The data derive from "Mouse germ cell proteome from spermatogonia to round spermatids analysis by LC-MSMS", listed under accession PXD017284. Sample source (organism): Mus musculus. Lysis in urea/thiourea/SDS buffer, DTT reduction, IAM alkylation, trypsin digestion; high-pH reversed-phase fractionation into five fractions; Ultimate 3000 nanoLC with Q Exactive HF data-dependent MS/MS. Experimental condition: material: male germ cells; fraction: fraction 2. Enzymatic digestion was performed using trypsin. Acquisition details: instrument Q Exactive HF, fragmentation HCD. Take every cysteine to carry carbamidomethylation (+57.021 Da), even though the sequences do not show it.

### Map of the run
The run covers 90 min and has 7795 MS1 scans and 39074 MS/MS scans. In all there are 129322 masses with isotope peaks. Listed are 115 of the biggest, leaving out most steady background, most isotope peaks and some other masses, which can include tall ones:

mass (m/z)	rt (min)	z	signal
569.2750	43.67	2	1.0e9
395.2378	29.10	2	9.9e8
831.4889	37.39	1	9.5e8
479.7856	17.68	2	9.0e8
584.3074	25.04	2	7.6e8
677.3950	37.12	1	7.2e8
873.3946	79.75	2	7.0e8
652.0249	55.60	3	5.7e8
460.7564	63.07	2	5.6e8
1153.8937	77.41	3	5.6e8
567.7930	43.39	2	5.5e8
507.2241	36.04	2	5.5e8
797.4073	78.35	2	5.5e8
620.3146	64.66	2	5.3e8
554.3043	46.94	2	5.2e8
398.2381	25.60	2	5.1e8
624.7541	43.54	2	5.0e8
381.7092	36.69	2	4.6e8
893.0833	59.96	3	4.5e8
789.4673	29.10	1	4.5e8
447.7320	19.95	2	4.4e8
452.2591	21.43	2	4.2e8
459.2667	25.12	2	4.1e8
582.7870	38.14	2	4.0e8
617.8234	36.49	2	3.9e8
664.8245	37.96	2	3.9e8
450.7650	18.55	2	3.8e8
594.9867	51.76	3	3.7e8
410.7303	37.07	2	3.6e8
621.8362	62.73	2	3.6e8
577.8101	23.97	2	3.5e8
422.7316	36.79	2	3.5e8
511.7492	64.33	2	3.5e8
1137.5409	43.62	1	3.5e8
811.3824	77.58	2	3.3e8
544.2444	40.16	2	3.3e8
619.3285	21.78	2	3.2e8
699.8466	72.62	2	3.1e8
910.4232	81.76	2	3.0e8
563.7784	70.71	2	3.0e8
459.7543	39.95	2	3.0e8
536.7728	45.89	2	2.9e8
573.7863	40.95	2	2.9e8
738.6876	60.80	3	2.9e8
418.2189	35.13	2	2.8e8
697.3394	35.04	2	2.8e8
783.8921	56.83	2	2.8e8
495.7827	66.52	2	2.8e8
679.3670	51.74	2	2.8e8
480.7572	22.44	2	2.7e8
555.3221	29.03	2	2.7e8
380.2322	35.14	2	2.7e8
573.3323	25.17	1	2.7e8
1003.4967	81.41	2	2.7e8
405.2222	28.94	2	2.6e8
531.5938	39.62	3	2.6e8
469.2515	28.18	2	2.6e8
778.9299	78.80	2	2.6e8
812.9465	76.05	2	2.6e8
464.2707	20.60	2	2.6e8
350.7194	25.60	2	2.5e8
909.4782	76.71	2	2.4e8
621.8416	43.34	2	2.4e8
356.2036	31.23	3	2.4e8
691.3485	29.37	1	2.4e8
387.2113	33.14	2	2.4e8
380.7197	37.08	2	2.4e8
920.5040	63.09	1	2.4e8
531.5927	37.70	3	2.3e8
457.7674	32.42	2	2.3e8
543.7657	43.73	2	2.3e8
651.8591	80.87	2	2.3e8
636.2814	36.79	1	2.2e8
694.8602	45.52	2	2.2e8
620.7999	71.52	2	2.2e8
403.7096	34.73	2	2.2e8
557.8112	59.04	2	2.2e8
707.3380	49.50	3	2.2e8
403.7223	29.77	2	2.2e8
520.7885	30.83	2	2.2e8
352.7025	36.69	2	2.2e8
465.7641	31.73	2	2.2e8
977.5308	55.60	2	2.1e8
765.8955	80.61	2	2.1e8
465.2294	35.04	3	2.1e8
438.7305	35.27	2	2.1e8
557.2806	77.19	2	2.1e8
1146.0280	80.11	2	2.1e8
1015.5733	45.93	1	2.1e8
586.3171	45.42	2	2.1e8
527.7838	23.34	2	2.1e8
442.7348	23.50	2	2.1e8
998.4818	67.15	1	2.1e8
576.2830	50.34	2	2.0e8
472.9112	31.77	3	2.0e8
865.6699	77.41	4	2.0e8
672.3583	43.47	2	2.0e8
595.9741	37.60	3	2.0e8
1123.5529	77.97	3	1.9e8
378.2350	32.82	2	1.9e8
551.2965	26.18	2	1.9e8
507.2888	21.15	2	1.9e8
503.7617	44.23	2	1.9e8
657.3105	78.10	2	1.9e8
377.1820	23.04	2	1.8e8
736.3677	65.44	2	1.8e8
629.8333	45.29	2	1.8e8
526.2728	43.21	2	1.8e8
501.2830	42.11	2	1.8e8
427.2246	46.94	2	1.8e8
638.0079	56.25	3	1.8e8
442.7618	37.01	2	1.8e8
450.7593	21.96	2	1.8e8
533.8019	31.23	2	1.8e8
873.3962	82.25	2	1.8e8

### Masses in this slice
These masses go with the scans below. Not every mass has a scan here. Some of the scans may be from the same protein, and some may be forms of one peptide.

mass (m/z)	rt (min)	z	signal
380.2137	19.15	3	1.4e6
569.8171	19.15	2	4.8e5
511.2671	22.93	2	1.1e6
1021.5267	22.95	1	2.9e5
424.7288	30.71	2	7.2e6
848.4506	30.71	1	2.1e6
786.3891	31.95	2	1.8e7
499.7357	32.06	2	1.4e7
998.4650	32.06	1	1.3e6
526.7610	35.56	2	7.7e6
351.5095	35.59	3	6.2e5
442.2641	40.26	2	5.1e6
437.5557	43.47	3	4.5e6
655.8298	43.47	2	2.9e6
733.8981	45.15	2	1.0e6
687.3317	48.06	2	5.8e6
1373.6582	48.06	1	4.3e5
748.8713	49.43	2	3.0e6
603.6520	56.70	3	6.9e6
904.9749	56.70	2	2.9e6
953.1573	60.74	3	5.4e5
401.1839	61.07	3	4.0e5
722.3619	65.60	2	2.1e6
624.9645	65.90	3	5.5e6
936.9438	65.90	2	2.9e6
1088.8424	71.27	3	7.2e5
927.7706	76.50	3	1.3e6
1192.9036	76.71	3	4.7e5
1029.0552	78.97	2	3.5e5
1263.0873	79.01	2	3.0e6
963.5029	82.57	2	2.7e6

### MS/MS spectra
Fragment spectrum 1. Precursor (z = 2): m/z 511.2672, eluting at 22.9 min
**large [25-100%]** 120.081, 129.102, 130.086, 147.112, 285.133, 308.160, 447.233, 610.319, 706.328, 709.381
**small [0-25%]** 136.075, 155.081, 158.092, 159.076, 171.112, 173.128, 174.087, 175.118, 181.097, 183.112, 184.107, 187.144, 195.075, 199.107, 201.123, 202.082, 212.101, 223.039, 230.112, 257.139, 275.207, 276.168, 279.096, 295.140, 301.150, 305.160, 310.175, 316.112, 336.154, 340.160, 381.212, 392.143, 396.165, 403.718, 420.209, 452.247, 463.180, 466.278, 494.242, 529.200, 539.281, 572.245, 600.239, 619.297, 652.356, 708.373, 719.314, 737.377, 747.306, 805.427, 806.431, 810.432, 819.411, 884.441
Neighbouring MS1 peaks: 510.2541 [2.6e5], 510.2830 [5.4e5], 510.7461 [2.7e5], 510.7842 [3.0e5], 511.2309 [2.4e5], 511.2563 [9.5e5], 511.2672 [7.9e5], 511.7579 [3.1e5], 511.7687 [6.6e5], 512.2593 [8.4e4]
Matched peaks: y1 (147.112), y2 (310.175), y3 (381.212), y4 (452.247), y5 (539.281), y6 (610.319), y7 (709.381), y8 (810.432), b2 (212.101), y1-18 (129.102), y1-17 (130.086), b2-17 (195.075), b3-18 (295.140), a2 (184.107), ASA internal (230.112), ASAA internal (301.150), imm(Y) (136.075)
Ranked matches:
1. NPTVASAAYK	very strong

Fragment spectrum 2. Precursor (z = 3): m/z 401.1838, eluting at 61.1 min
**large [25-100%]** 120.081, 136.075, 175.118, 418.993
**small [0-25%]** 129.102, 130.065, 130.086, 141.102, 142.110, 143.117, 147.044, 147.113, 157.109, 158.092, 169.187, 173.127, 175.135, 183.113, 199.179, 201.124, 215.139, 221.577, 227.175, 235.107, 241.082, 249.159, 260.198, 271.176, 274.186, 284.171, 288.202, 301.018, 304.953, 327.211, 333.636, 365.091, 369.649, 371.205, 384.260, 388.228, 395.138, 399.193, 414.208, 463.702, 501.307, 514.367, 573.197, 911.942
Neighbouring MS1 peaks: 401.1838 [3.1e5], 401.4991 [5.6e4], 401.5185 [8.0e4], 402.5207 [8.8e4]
Matched peaks: no ion series assigned
Ranked matches: unidentified

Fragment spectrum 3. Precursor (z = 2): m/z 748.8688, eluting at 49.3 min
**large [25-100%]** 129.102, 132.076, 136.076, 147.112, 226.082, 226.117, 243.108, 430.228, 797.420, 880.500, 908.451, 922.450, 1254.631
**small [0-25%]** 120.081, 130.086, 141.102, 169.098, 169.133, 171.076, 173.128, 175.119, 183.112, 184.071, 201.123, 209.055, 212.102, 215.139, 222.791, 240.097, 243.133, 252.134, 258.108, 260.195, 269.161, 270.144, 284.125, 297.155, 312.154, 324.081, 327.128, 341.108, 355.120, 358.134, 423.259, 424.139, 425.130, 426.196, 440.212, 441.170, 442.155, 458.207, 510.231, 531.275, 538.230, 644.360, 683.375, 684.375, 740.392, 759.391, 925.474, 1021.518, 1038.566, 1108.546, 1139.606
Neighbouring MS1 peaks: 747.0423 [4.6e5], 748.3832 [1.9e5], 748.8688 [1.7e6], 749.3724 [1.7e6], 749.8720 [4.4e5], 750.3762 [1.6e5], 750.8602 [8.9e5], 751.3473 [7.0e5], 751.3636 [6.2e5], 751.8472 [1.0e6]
Matched peaks: y1 (147.112), y2 (260.195), y3 (423.259), y5 (683.375), y6 (740.392), y7 (797.420), y8 (925.474), y9 (1038.566), y10 (1139.606), y11 (1254.631), b2 (243.108), b3 (358.134), y1-18 (129.102), y1-17 (130.086), y8-17 (908.451), b2-17 (226.082), b3-17 (341.108), b4-18 (441.170), b4-17 (442.155), GGP internal (212.102), imm(Y) (136.076)
Ranked matches:
1. NQDTLQGGPYYLK	very strong

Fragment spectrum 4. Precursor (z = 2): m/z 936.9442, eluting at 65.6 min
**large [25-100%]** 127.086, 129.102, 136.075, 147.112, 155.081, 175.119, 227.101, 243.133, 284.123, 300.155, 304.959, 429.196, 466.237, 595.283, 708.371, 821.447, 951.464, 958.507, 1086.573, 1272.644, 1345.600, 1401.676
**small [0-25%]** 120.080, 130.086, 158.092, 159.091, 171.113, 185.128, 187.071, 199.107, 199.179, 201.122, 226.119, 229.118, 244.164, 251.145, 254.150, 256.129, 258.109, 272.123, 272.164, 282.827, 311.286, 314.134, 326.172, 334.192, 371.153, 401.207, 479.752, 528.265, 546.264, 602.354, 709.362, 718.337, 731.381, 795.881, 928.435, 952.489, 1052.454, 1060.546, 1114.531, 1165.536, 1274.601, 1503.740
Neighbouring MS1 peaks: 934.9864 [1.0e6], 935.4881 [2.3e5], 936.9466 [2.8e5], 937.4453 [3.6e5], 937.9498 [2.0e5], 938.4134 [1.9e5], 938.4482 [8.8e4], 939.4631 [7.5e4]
Matched peaks: y1 (175.119), y3 (466.237), y4 (595.283), y5 (708.371), y6 (821.447), y7 (958.507), y7(2+) (479.752), y8 (1086.573), y9 (1272.644), y10 (1401.676), b2 (155.081), b3 (284.123), b4 (371.153), b9 (1052.454), b10 (1165.536), y1-17 (158.092), a2 (127.086), a3 (256.129), prec-17(2+) (928.435), PE-28 internal (199.107), PE internal (227.101), LE internal (243.133), PES internal (314.134), imm(Y) (136.075), imm(W) (159.091)
Ranked matches:
1. GPESTEWQHILEYQR	very strong

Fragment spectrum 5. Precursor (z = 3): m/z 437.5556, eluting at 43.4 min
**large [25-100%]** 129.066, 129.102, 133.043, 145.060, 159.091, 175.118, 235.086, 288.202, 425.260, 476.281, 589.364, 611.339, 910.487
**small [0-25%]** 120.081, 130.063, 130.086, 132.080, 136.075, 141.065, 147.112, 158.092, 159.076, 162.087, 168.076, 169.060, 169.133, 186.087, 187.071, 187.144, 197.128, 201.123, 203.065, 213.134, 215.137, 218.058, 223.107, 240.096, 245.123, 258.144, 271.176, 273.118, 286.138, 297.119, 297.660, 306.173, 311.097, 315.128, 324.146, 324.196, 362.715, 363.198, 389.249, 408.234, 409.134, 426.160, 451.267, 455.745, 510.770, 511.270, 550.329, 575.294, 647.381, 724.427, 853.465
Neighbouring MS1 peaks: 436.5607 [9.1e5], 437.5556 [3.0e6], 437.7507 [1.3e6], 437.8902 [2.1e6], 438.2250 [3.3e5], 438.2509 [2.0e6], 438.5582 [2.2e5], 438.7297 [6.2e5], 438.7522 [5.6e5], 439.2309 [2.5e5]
Matched peaks: y1 (175.118), y2 (288.202), y3 (425.260), y3(2+) (213.134), y4 (611.339), y4(2+) (306.173), y5 (724.427), y5(2+) (362.715), y6 (853.465), y7 (910.487), y7(2+) (455.745), b2 (145.060), b3 (273.118), y1-17 (158.092), y2-17 (271.176), y3-17 (408.234), y4-17(2+) (297.660), y8-18(2+) (510.770), y9-17(2+) (575.294), a3 (245.123), GE-28 internal (159.076), GE-18 internal (169.060), GQ internal (186.087), GE internal (187.071), QGE-18 internal (297.119), QGE internal (315.128), WH internal (324.146), imm(W) (159.091)
Ranked matches:
1. SGQQGEIWHLR	very strong

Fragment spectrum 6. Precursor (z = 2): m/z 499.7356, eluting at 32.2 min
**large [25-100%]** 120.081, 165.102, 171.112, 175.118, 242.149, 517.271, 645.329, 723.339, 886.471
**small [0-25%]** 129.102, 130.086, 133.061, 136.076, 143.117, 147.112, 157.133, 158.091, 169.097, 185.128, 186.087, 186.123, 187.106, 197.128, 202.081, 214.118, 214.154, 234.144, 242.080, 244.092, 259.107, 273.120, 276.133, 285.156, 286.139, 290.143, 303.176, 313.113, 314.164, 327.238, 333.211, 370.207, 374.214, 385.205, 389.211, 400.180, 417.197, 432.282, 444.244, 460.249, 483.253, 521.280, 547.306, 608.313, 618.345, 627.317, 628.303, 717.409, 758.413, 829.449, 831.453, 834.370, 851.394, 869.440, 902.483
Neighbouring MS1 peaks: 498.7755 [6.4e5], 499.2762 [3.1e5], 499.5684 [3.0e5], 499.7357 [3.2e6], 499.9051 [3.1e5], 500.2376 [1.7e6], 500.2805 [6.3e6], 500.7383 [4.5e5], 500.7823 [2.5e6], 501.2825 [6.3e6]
Matched peaks: y1 (175.118), y2 (303.176), y3 (374.214), y4 (521.280), y5 (608.313), y6 (723.339), y7 (851.394), b2 (276.133), y1-17 (158.091), y7-17 (834.370), y7-18(2+) (417.197), b2-17 (259.107), imm(F) (120.081)
Ranked matches:
1. FQDSFAQR	very strong

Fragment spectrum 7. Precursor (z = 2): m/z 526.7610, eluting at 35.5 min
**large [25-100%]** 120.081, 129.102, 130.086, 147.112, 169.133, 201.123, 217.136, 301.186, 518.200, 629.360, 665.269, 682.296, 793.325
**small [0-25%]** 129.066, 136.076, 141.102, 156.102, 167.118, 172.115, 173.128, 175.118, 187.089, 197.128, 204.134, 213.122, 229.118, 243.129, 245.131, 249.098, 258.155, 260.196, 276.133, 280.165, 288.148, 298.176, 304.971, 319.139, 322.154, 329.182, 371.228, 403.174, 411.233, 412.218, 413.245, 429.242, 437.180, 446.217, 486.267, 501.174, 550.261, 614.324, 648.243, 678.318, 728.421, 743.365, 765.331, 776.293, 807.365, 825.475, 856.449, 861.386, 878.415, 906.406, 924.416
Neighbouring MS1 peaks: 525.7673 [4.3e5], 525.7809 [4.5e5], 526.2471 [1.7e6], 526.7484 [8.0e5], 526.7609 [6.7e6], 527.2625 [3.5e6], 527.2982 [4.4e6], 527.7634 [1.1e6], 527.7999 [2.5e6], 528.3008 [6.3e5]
Matched peaks: y1 (147.112), y2 (260.196), b2 (288.148), b3 (403.174), b4 (518.200), b5 (665.269), b6 (793.325), b7 (906.406), y1-18 (129.102), y1-17 (130.086), y3-17 (371.228), b4-17 (501.174), b5-17 (648.243), b6-17 (776.293), a6 (765.331), a7 (878.415), FQ internal (276.133), imm(F) (120.081)
Ranked matches:
1. RMDDFQLK	very strong
Likely interfering peptide: MLEQLDM(+15.99)R [z=2] - y1 (175.118), b2 (245.131), y2 (322.154), y3 (437.180), y4 (550.261), y5 (678.318), y6 (807.365)

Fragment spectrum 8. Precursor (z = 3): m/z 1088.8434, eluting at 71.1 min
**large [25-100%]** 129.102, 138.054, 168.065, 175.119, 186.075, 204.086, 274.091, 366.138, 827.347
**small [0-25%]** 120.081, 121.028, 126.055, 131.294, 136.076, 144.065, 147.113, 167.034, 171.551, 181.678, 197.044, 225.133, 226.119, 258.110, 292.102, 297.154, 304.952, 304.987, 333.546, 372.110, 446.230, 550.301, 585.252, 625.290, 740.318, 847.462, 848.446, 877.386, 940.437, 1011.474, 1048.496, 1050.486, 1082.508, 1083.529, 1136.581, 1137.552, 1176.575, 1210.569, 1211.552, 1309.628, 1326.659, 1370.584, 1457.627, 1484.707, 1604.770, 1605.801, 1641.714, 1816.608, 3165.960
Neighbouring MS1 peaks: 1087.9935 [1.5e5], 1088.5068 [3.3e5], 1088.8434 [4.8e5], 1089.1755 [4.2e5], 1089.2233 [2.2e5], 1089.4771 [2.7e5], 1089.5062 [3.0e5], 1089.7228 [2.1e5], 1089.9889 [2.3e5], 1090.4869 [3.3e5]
Matched peaks: y1 (175.119), y5 (625.290), y6 (740.318), y7 (827.347), y8 (940.437), y9 (1011.474), y10 (1082.508), y11 (1210.569), y12 (1370.584), y13 (1457.627), y16(2+) (877.386), b12 (1326.659), b12-17 (1309.628), PQA internal (297.154), imm(F) (120.081)
Ranked matches:
1. LKDLPMSPDLESPSPQASCQAAISDFSTDR isolated at M+1	strong

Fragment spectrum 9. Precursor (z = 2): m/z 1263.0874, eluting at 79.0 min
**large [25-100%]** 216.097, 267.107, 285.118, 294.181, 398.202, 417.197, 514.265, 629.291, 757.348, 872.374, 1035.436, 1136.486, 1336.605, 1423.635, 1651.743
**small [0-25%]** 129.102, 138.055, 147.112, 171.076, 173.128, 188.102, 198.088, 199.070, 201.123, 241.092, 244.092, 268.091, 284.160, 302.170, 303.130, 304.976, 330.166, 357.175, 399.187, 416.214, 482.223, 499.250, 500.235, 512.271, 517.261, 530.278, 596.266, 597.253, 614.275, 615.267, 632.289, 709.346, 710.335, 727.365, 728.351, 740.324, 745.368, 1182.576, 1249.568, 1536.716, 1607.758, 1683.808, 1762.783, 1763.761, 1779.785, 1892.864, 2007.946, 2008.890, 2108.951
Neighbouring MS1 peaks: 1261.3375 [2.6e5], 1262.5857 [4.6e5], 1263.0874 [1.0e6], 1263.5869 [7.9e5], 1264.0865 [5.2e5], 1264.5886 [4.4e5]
Matched peaks: y1 (147.112), y2 (294.181), y4 (514.265), y5 (629.291), y6 (757.348), y7 (872.374), y8 (1035.436), y9 (1136.486), y10 (1249.568), y11 (1336.605), y12 (1423.635), y13 (1536.716), y14 (1651.743), y15 (1779.785), y16 (1892.864), y18 (2108.951), b2 (216.097), b3 (303.130), b4 (416.214), b5 (517.261), b6 (632.289), b7 (745.368), y1-18 (129.102), y6-17 (740.324), y15-17 (1762.783), b2-18 (198.088), b2-17 (199.070), b3-18 (285.118), b4-18 (398.202), b4-17 (399.187), b5-18 (499.250), b5-17 (500.235), b6-18 (614.275), b6-17 (615.267), b7-18 (727.365), b7-17 (728.351), a2 (188.102), SL-28 internal (173.128), SL internal (201.123), QD internal (244.092), TSL-18 internal (284.160), TSL internal (302.170), LTD internal (330.166), DIQ internal (357.175), SLTD internal (417.197)
Ranked matches:
1. NTSLTDIQDLSSITYDQDGYFK isolated at M+1	very strong

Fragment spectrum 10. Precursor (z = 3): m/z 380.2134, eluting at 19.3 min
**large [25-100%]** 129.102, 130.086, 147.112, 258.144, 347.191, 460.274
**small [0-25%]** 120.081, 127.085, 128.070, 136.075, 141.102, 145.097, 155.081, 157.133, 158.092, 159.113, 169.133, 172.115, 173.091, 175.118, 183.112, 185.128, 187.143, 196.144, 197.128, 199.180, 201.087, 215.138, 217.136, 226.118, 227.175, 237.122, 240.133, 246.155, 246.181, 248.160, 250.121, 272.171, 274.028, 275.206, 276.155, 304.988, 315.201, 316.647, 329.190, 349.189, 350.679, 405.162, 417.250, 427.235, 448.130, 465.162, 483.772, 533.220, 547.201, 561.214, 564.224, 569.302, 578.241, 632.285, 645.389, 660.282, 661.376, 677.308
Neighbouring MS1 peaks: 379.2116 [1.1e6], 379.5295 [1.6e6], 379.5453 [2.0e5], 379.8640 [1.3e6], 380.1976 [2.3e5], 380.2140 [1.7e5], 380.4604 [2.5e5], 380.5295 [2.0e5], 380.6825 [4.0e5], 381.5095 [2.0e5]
Matched peaks: y1 (175.118), y2 (246.155), y5 (569.302), y7(2+) (427.235), y8(2+) (483.772), b2 (173.091), y1-17 (158.092), b2-18 (155.081), a2 (145.097)
Ranked matches:
1. ATLQRPPEAR	strong

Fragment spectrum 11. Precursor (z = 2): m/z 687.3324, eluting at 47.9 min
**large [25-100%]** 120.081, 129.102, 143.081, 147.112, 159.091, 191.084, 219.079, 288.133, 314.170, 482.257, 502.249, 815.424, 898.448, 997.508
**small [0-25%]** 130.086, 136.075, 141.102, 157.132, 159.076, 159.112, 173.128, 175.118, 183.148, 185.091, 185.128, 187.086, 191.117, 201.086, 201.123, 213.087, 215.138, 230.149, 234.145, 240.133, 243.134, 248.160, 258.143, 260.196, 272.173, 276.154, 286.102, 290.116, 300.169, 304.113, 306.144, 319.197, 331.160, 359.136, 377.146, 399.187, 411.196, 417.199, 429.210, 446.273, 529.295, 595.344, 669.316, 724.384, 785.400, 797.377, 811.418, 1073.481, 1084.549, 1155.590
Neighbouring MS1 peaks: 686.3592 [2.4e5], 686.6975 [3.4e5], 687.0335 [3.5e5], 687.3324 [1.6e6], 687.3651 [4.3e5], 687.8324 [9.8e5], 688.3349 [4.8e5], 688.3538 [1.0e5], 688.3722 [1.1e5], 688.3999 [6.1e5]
Matched peaks: y1 (147.112), y2 (248.160), y3 (319.197), y4 (482.257), y5 (595.344), y6 (724.384), y7 (811.418), y8 (898.448), y9 (997.508), y10 (1084.549), y11 (1155.590), b2 (219.079), b3 (290.116), b4 (377.146), y1-18 (129.102), y1-17 (130.086), y2-18 (230.149), b4-18 (359.136), a2 (191.084), ASV-18 internal (240.133), ASV internal (258.143), SSE-18 internal (286.102), SSE internal (304.113), SSEI internal (417.199), imm(Y) (136.075)
Ranked matches:
1. SMASVSSEIYATK	very strong

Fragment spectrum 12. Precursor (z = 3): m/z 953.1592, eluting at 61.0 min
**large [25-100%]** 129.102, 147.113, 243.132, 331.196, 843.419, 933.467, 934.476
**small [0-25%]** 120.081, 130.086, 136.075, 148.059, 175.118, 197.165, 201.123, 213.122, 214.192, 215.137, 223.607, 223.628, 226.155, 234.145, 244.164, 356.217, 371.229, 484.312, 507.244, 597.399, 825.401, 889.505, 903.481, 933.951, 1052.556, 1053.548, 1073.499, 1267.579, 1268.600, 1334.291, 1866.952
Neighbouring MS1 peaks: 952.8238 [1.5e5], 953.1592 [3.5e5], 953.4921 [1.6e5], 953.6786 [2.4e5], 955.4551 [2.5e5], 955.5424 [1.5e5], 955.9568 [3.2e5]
Matched peaks: y1 (147.113), y2 (234.145), y3 (331.196), y9 (843.419), y11 (1073.499), y13 (1267.579), y19(2+) (933.467), b3 (371.229), b4 (484.312), b5 (597.399), b7 (889.505), y1-18 (129.102), y1-17 (130.086), y9-18 (825.401), b17-17 (1866.952), a2 (214.192), TV internal (201.123), IE-28 internal (215.137), IE internal (243.132), IEI internal (356.217), IEYT internal (507.244), imm(Y) (136.075)
Ranked matches:
1. KIEIIEYTPTVTSLGHTEPGGEATPSK isolated at M+2	strong

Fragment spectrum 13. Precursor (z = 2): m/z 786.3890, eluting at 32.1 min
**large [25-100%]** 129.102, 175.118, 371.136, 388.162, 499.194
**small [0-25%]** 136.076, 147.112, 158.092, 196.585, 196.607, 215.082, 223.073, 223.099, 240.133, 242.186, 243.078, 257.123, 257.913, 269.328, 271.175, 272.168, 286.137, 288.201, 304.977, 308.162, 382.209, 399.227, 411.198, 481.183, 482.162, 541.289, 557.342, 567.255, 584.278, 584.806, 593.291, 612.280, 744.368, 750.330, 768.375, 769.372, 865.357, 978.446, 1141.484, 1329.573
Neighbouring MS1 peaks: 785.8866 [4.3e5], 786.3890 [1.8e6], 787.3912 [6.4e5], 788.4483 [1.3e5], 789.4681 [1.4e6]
Matched peaks: y1 (175.118), y7 (750.330), y8 (865.357), y9 (978.446), y10 (1141.484), y12 (1329.573), b2 (242.186), y1-17 (158.092), imm(Y) (136.076)
Ranked matches:
1. KLSTYLDESGSQSR isolated at M+1	moderate

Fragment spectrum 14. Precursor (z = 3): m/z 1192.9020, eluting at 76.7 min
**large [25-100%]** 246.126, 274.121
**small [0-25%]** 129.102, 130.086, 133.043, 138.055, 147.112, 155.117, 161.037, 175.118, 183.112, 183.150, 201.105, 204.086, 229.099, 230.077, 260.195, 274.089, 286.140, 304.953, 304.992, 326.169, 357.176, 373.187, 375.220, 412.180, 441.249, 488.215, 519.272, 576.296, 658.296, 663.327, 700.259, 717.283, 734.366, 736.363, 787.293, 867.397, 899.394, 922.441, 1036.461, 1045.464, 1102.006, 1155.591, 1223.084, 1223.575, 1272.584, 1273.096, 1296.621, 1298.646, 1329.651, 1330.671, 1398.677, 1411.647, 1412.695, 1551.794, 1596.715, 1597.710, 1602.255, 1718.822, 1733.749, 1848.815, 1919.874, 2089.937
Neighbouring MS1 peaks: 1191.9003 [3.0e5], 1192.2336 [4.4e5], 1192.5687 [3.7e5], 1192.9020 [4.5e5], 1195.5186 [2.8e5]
Matched peaks: y1 (147.112), y2 (260.195), y3 (375.220), y5 (519.272), y6 (576.296), y7 (663.327), y8 (734.366), y10 (922.441), y14 (1296.621), y15 (1411.647), y17 (1596.715), y18(2+) (867.397), y19 (1848.815), y20 (1919.874), y22 (2089.937), y22(2+) (1045.464), y23(2+) (1102.006), y25(2+) (1223.575), y26(2+) (1273.096), y27(2+) (1329.651), b2 (274.121), b3 (373.187), b4 (488.215), b6 (717.283), y1-18 (129.102), y1-17 (130.086), y22-18(2+) (1036.461), b6-17 (700.259), b7-17 (787.293), b8-18 (899.394), a1 (133.043), a2 (246.126), DN internal (230.077), NEL internal (357.176), y17 M+1 (1597.710)
Ranked matches:
1. CIVDNDSLLVNELGLAN(+0.98)HGQDSSSLSTASGGSDLK isolated at M+2	moderate
2. CIVDNDSLLVNELGLANHGQ(+0.98)DSSSLSTASGGSDLK isolated at M+2	very weak

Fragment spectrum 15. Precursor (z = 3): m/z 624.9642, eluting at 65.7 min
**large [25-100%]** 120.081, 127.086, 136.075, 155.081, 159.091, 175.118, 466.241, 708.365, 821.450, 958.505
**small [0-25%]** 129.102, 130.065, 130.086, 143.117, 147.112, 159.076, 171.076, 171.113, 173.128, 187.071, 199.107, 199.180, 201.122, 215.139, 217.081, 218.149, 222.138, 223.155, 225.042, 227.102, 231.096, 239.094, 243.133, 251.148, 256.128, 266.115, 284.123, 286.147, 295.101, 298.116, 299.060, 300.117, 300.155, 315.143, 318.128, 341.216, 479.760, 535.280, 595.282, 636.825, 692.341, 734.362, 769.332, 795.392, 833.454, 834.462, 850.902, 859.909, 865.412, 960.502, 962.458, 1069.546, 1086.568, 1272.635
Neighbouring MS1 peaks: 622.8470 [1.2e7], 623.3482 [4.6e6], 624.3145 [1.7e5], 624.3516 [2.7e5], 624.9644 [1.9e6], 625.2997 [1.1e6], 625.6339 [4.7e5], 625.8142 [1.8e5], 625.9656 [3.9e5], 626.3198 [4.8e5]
The same neutral mass as scan 4, in a different charge state and at about the same time. Shared peaks include scan 4's y3, y4, y5, y6, y7, y7(2+), y8 and y9.
Matched peaks: y1 (175.118), y3 (466.241), y4 (595.282), y5 (708.365), y6 (821.450), y7 (958.505), y7(2+) (479.760), y8 (1086.568), y9 (1272.635), y9(2+) (636.825), y12(2+) (795.392), y13(2+) (859.909), b2 (155.081), b3 (284.123), y2-17 (286.147), y8-17 (1069.546), y10-18(2+) (692.341), y13-18(2+) (850.902), b3-18 (266.115), a2 (127.086), a3 (256.128), PE-28 internal (199.107), LE-28 internal (215.139), ES internal (217.081), HI-28 internal (223.155), PE internal (227.102), TE internal (231.096), LE internal (243.133), HI internal (251.148), EST-18 internal (300.117), WQ internal (315.143), EST internal (318.128), imm(Y) (136.075), imm(W) (159.091)
Ranked matches:
1. GPESTEWQHILEYQR	very strong

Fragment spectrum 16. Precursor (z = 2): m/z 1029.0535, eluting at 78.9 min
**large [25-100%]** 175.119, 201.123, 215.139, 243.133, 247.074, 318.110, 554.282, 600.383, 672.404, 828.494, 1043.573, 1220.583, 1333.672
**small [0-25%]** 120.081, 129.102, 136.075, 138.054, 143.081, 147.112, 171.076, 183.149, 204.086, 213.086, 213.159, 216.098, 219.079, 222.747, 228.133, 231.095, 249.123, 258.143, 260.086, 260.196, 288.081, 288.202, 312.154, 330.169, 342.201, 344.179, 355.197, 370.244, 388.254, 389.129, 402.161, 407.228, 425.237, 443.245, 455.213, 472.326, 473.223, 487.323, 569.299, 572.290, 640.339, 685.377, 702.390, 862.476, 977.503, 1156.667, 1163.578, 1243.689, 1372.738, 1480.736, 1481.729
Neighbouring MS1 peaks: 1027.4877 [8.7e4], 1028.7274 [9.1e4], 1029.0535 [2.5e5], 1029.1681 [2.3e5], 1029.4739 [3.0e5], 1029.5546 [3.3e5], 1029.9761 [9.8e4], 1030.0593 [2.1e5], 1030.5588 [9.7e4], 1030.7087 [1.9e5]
Matched peaks: y1 (147.112), y2 (260.196), y3 (388.254), y4 (487.323), y6 (672.404), y8 (828.494), y10 (1043.573), y11 (1156.667), y12 (1243.689), y13 (1372.738), b2 (243.133), b3 (342.201), b4 (443.245), b5 (572.290), b6 (685.377), y1-18 (129.102), y3-18 (370.244), b4-18 (425.237), b5-18 (554.282), a2 (215.139), TEI internal (344.179), TEIE internal (473.223)
Ranked matches:
1. EIVTEIESISQGVGQVQLK	very strong

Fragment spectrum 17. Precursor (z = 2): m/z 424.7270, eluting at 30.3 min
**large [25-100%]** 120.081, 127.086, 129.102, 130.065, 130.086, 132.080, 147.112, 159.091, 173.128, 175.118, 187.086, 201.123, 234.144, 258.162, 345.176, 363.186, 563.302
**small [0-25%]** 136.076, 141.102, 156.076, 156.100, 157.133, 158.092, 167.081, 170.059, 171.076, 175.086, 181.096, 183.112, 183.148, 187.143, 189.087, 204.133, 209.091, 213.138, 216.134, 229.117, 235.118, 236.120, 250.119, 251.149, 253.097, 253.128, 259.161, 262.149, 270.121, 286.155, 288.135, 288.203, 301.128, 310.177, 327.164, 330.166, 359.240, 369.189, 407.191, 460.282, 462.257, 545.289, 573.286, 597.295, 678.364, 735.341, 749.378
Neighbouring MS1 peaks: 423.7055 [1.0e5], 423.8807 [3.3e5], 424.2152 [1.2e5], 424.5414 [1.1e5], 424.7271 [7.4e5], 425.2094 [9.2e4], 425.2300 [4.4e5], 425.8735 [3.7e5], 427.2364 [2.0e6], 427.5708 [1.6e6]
Matched peaks: y1 (147.112), y2 (234.144), y3 (363.186), y4 (462.257), y5 (563.302), y6 (749.378), b2 (286.155), y1-18 (129.102), y1-17 (130.086), y2-18 (216.134), y3-18 (345.176), y5-18 (545.289), b3-18 (369.189), a2 (258.162), TVE internal (330.166), imm(W) (159.091)
Ranked matches:
1. VWTVESK	very strong

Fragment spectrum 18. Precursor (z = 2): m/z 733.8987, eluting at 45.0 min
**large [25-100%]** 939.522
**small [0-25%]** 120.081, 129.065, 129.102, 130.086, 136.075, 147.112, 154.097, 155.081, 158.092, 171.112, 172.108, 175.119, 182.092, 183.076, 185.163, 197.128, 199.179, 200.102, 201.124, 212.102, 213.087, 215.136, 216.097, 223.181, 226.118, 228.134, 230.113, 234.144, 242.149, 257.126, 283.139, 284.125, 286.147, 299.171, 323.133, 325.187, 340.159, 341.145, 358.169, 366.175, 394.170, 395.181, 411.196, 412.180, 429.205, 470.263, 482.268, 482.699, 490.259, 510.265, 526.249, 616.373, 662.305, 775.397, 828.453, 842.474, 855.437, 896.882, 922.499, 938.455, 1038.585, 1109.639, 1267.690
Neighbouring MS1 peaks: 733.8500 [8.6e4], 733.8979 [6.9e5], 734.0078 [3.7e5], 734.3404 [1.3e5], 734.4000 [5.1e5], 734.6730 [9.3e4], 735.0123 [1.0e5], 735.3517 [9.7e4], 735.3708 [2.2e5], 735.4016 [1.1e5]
Matched peaks: y1 (175.119), y5 (616.373), y7 (842.474), y8 (939.522), y8(2+) (470.263), y9 (1038.585), y10 (1109.639), y12 (1267.690), b2 (200.102), b3 (257.126), b4 (358.169), b5 (429.205), y1-17 (158.092), y8-17 (922.499), b2-18 (182.092), b2-17 (183.076), b4-18 (340.159), b4-17 (341.145), b5-18 (411.196), b5-17 (412.180), b6-18 (510.265), a2 (172.108), AG internal (129.065), AV internal (171.112), VP internal (197.128), QT-18 internal (212.102), TL internal (215.136), VQ internal (228.134), QT internal (230.113)
Ranked matches:
1. QAGTAVPPEVQTLR	very strong

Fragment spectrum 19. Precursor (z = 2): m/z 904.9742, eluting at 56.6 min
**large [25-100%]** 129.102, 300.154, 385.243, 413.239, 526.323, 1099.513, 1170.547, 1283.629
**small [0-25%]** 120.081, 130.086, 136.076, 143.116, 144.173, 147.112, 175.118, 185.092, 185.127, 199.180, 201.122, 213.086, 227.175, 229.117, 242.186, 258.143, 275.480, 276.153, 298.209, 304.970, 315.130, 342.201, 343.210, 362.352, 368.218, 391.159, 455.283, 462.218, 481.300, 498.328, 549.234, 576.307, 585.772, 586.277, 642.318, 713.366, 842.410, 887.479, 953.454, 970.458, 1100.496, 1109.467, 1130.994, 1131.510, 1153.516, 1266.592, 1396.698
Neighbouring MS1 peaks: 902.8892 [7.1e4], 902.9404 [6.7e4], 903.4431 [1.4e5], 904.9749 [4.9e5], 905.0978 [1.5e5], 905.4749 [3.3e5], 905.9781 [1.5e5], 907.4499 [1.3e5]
Matched peaks: y1 (175.118), y5 (576.307), y6 (713.366), y7 (842.410), y8 (970.458), y9 (1099.513), y10 (1170.547), y10(2+) (585.772), y11 (1283.629), y11(2+) (642.318), y12 (1396.698), b2 (185.127), b3 (300.154), b4 (413.239), b5 (526.323), y10-17 (1153.516), y11-17 (1266.592), a4 (385.243), a5 (498.328), LL-28 internal (199.180), DL-28 internal (201.122), LL internal (227.175), DL internal (229.117), LIA internal (298.209), DLL internal (342.201), DLLI internal (455.283), y10(2+) M+1 (586.277)
Ranked matches:
1. LADLLIAEQEHSSNLR	very strong

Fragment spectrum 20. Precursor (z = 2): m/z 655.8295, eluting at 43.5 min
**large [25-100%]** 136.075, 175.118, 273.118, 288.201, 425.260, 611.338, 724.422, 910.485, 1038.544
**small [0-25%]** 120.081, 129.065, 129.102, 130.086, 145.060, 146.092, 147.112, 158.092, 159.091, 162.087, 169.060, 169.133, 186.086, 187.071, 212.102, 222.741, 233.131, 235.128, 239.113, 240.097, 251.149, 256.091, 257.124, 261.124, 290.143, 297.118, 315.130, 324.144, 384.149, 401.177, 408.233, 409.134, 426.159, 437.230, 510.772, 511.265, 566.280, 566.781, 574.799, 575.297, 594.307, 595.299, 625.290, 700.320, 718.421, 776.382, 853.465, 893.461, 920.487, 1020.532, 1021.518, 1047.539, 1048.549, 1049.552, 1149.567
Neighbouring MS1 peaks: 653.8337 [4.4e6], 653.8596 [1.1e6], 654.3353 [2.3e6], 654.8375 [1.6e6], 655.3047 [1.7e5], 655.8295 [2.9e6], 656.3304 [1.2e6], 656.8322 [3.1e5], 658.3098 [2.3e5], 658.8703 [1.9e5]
Same neutral mass as scan 5, at another charge and at about the same time. The peaks in common include that scan's b3, y1, y2, y3, y4, y5, y6 and y7.
Matched peaks: y1 (175.118), y2 (288.201), y3 (425.260), y4 (611.338), y5 (724.422), y6 (853.465), y7 (910.485), y8 (1038.544), b2 (145.060), b3 (273.118), b4 (401.177), b7 (700.320), y1-17 (158.092), y3-17 (408.233), y4-17 (594.307), y7-17 (893.461), y8-18 (1020.532), y8-17 (1021.518), y8-18(2+) (510.772), y8-17(2+) (511.265), y9-17 (1149.567), y9-18(2+) (574.799), b3-17 (256.091), b4-17 (384.149), GE-18 internal (169.060), GQ internal (186.086), GE internal (187.071), HL internal (251.149), QQ internal (257.124), QGE-18 internal (297.118), QGE internal (315.130), WH internal (324.144), IWH internal (437.230), imm(W) (159.091), y9-18(2+) M+1 (575.297)
Ranked matches:
1. SGQQGEIWHLR	very strong

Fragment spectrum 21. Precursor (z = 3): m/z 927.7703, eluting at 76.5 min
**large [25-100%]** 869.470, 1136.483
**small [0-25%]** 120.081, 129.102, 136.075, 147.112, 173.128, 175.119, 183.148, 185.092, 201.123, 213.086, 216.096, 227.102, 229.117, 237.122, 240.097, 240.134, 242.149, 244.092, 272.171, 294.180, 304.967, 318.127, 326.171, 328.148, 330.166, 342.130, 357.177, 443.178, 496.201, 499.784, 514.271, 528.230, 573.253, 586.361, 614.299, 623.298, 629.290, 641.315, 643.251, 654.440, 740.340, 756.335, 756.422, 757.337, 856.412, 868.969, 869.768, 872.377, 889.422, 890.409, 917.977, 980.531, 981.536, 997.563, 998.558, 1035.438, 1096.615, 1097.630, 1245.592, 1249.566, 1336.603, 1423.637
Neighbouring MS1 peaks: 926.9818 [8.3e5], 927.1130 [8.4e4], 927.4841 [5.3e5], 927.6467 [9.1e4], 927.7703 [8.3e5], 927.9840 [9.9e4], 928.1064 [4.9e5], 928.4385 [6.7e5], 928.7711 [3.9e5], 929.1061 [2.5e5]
Matched peaks: y1 (147.112), y2 (294.180), y4 (514.271), y5 (629.290), y7 (872.377), y8 (1035.438), y9 (1136.483), y10 (1249.566), y11 (1336.603), y12 (1423.637), y15(2+) (890.409), b4(2+) (237.122), b8 (889.422), b11 (1245.592), b11(2+) (623.298), y1-18 (129.102), b2-18 (240.134), b11-18(2+) (614.299), LTD internal (330.166), DIQ internal (357.177), imm(F) (120.081), imm(Y) (136.075)
Ranked matches:
1. EKNTSLTDIQDLSSITYDQDGYFK	very strong

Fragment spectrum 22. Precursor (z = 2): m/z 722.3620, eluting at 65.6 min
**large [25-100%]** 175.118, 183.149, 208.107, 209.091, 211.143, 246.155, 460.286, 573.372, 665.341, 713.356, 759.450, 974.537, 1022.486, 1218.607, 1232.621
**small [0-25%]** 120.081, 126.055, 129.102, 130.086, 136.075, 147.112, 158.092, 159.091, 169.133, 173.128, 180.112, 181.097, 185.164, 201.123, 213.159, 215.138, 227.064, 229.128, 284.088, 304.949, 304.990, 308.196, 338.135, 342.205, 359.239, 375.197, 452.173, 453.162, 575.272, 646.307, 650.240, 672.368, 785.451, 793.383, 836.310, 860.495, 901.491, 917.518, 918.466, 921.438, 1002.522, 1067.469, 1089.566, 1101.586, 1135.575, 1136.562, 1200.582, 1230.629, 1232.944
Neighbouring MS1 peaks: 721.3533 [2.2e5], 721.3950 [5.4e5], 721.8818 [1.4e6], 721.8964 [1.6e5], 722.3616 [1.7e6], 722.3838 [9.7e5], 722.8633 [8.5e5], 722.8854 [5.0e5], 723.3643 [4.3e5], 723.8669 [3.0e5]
Matched peaks: y1 (175.118), y2 (246.155), y3 (359.239), y4 (460.286), y5 (573.372), y6 (759.450), y7 (860.495), y8 (917.518), y9 (974.537), y10 (1089.566), y11 (1218.607), y1-17 (158.092), y2-17 (229.128), b2-18 (208.107), b2-17 (209.091), b3-17 (338.135), b4-18 (452.173), b4-17 (453.162), b10-18 (1067.469), prec-18(2+) (713.356), LT internal (215.138), imm(W) (159.091)
Ranked matches:
1. QPEN(+0.98)GGTWLTLAR	very strong

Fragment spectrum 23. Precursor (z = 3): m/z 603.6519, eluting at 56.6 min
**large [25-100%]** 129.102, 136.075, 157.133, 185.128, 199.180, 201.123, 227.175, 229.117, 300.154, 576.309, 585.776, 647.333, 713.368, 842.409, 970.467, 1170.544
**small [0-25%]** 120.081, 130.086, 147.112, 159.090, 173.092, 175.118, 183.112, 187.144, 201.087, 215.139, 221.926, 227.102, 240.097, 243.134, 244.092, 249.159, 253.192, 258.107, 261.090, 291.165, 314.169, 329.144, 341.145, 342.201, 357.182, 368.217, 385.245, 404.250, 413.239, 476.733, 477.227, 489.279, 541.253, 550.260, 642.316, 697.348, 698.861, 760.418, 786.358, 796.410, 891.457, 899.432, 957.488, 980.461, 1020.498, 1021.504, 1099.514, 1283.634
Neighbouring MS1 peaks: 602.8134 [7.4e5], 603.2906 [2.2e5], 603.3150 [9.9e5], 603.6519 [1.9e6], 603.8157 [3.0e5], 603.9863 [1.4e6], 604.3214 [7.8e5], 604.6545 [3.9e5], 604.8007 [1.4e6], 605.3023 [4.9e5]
Same neutral mass as scan 19, at another charge and at about the same time. The peaks in common include that scan's y6, y7, y8, y9, y10, y10(2+), y11 and y11(2+).
Matched peaks: y1 (175.118), y4 (489.279), y5 (576.309), y6 (713.368), y6(2+) (357.182), y7 (842.409), y8 (970.467), y9 (1099.514), y9(2+) (550.260), y10 (1170.544), y10(2+) (585.776), y11 (1283.634), y11(2+) (642.316), y12(2+) (698.861), b2 (185.128), b3 (300.154), b4 (413.239), y8-18(2+) (476.733), y8-17(2+) (477.227), y9-18(2+) (541.253), a2 (157.133), a4 (385.245), AE-28 internal (173.092), LL-28 internal (199.180), AE internal (201.087), DL-28 internal (201.123), LL internal (227.175), DL internal (229.117), EQ-18 internal (240.097), EQ internal (258.107), AEQ internal (329.144), DLL internal (342.201)
Ranked matches:
1. LADLLIAEQEHSSNLR	very strong
Likely interfering peptide: AIEMLGGELGSK [z=2] - y1 (147.112), y3 (291.165), b3 (314.169), y4 (404.250), y7 (647.333), y8 (760.418), y9 (891.457), y10 (1020.498)

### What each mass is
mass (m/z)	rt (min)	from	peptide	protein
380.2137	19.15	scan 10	ATLQRPPEAR	Usp40
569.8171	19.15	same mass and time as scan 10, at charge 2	ATLQRPPEAR	Usp40
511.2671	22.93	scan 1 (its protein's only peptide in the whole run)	NPTVASAAYK	Focad (rests on one peptide)
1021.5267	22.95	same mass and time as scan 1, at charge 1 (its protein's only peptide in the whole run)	NPTVASAAYK	Focad (rests on one peptide)
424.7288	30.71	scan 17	VWTVESK	Usp40
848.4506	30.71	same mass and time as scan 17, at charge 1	VWTVESK	Usp40
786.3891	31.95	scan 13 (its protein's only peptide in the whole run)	KLSTYLDESGSQSR isolated at M+1 (uncertain)	Focad, if the peptide is right (rests on one peptide)
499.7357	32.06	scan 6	FQDSFAQR	Tex14
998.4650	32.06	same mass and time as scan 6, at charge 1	FQDSFAQR	Tex14
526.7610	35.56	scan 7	RMDDFQLK	Tut4
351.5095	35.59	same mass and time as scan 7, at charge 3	RMDDFQLK	Tut4
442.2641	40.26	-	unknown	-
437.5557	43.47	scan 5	SGQQGEIWHLR	Usp40
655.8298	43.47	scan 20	SGQQGEIWHLR	Usp40
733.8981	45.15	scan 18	QAGTAVPPEVQTLR	Ccdc22
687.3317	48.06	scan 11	SMASVSSEIYATK	Tex14
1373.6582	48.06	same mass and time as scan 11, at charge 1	SMASVSSEIYATK	Tex14
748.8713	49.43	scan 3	NQDTLQGGPYYLK	Usp40
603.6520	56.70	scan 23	LADLLIAEQEHSSNLR	Tex14
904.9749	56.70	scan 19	LADLLIAEQEHSSNLR	Tex14
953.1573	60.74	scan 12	KIEIIEYTPTVTSLGHTEPGGEATPSK isolated at M+2	Ssh2
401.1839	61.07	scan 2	unknown	-
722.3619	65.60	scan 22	QPEN(+0.98)GGTWLTLAR	Tex14
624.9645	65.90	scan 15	GPESTEWQHILEYQR	Tex14
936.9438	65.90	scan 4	GPESTEWQHILEYQR	Tex14
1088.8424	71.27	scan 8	LKDLPMSPDLESPSPQASCQAAISDFSTDR isolated at M+1	Ssh2
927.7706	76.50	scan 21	EKNTSLTDIQDLSSITYDQDGYFK	Tex14
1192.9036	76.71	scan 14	CIVDNDSLLVNELGLAN(+0.98)HGQDSSSLSTASGGSDLK isolated at M+2 (uncertain)	Tut4
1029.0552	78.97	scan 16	EIVTEIESISQGVGQVQLK	Ssh2
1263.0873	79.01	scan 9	NTSLTDIQDLSSITYDQDGYFK isolated at M+1	Tex14
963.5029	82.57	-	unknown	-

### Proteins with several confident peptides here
- Scans 3, 5, 10, 17 and 20: 4 peptides of Ubiquitin carboxyl-terminal hydrolase 40 (Usp40, Q8BWR4). These scans cover residues 482-491, 880-890, 1023-1029 and 1147-1159 of its 1235 residues.
- Scans 4, 6, 9, 11, 15, 19, 21, 22 and 23: 7 peptides of Inactive serine/threonine-protein kinase TEX14 (Tex14, Q7M6U3). These scans cover residues 282-297, 809-821, 902-914, 975-989, 1069-1076 and 1125-1148 of its 1450 residues.
- Scans 7 and 14: 2 peptides of Terminal uridylyltransferase 4 (Tut4, B2RX14). These scans cover residues 573-580 and 795-829 of its 1644 residues.
- Scans 8, 12 and 16: 3 peptides of Protein phosphatase Slingshot homolog 2 (Ssh2, Q5SW75). These scans cover residues 620-649, 751-769 and 1009-1035 of its 1423 residues.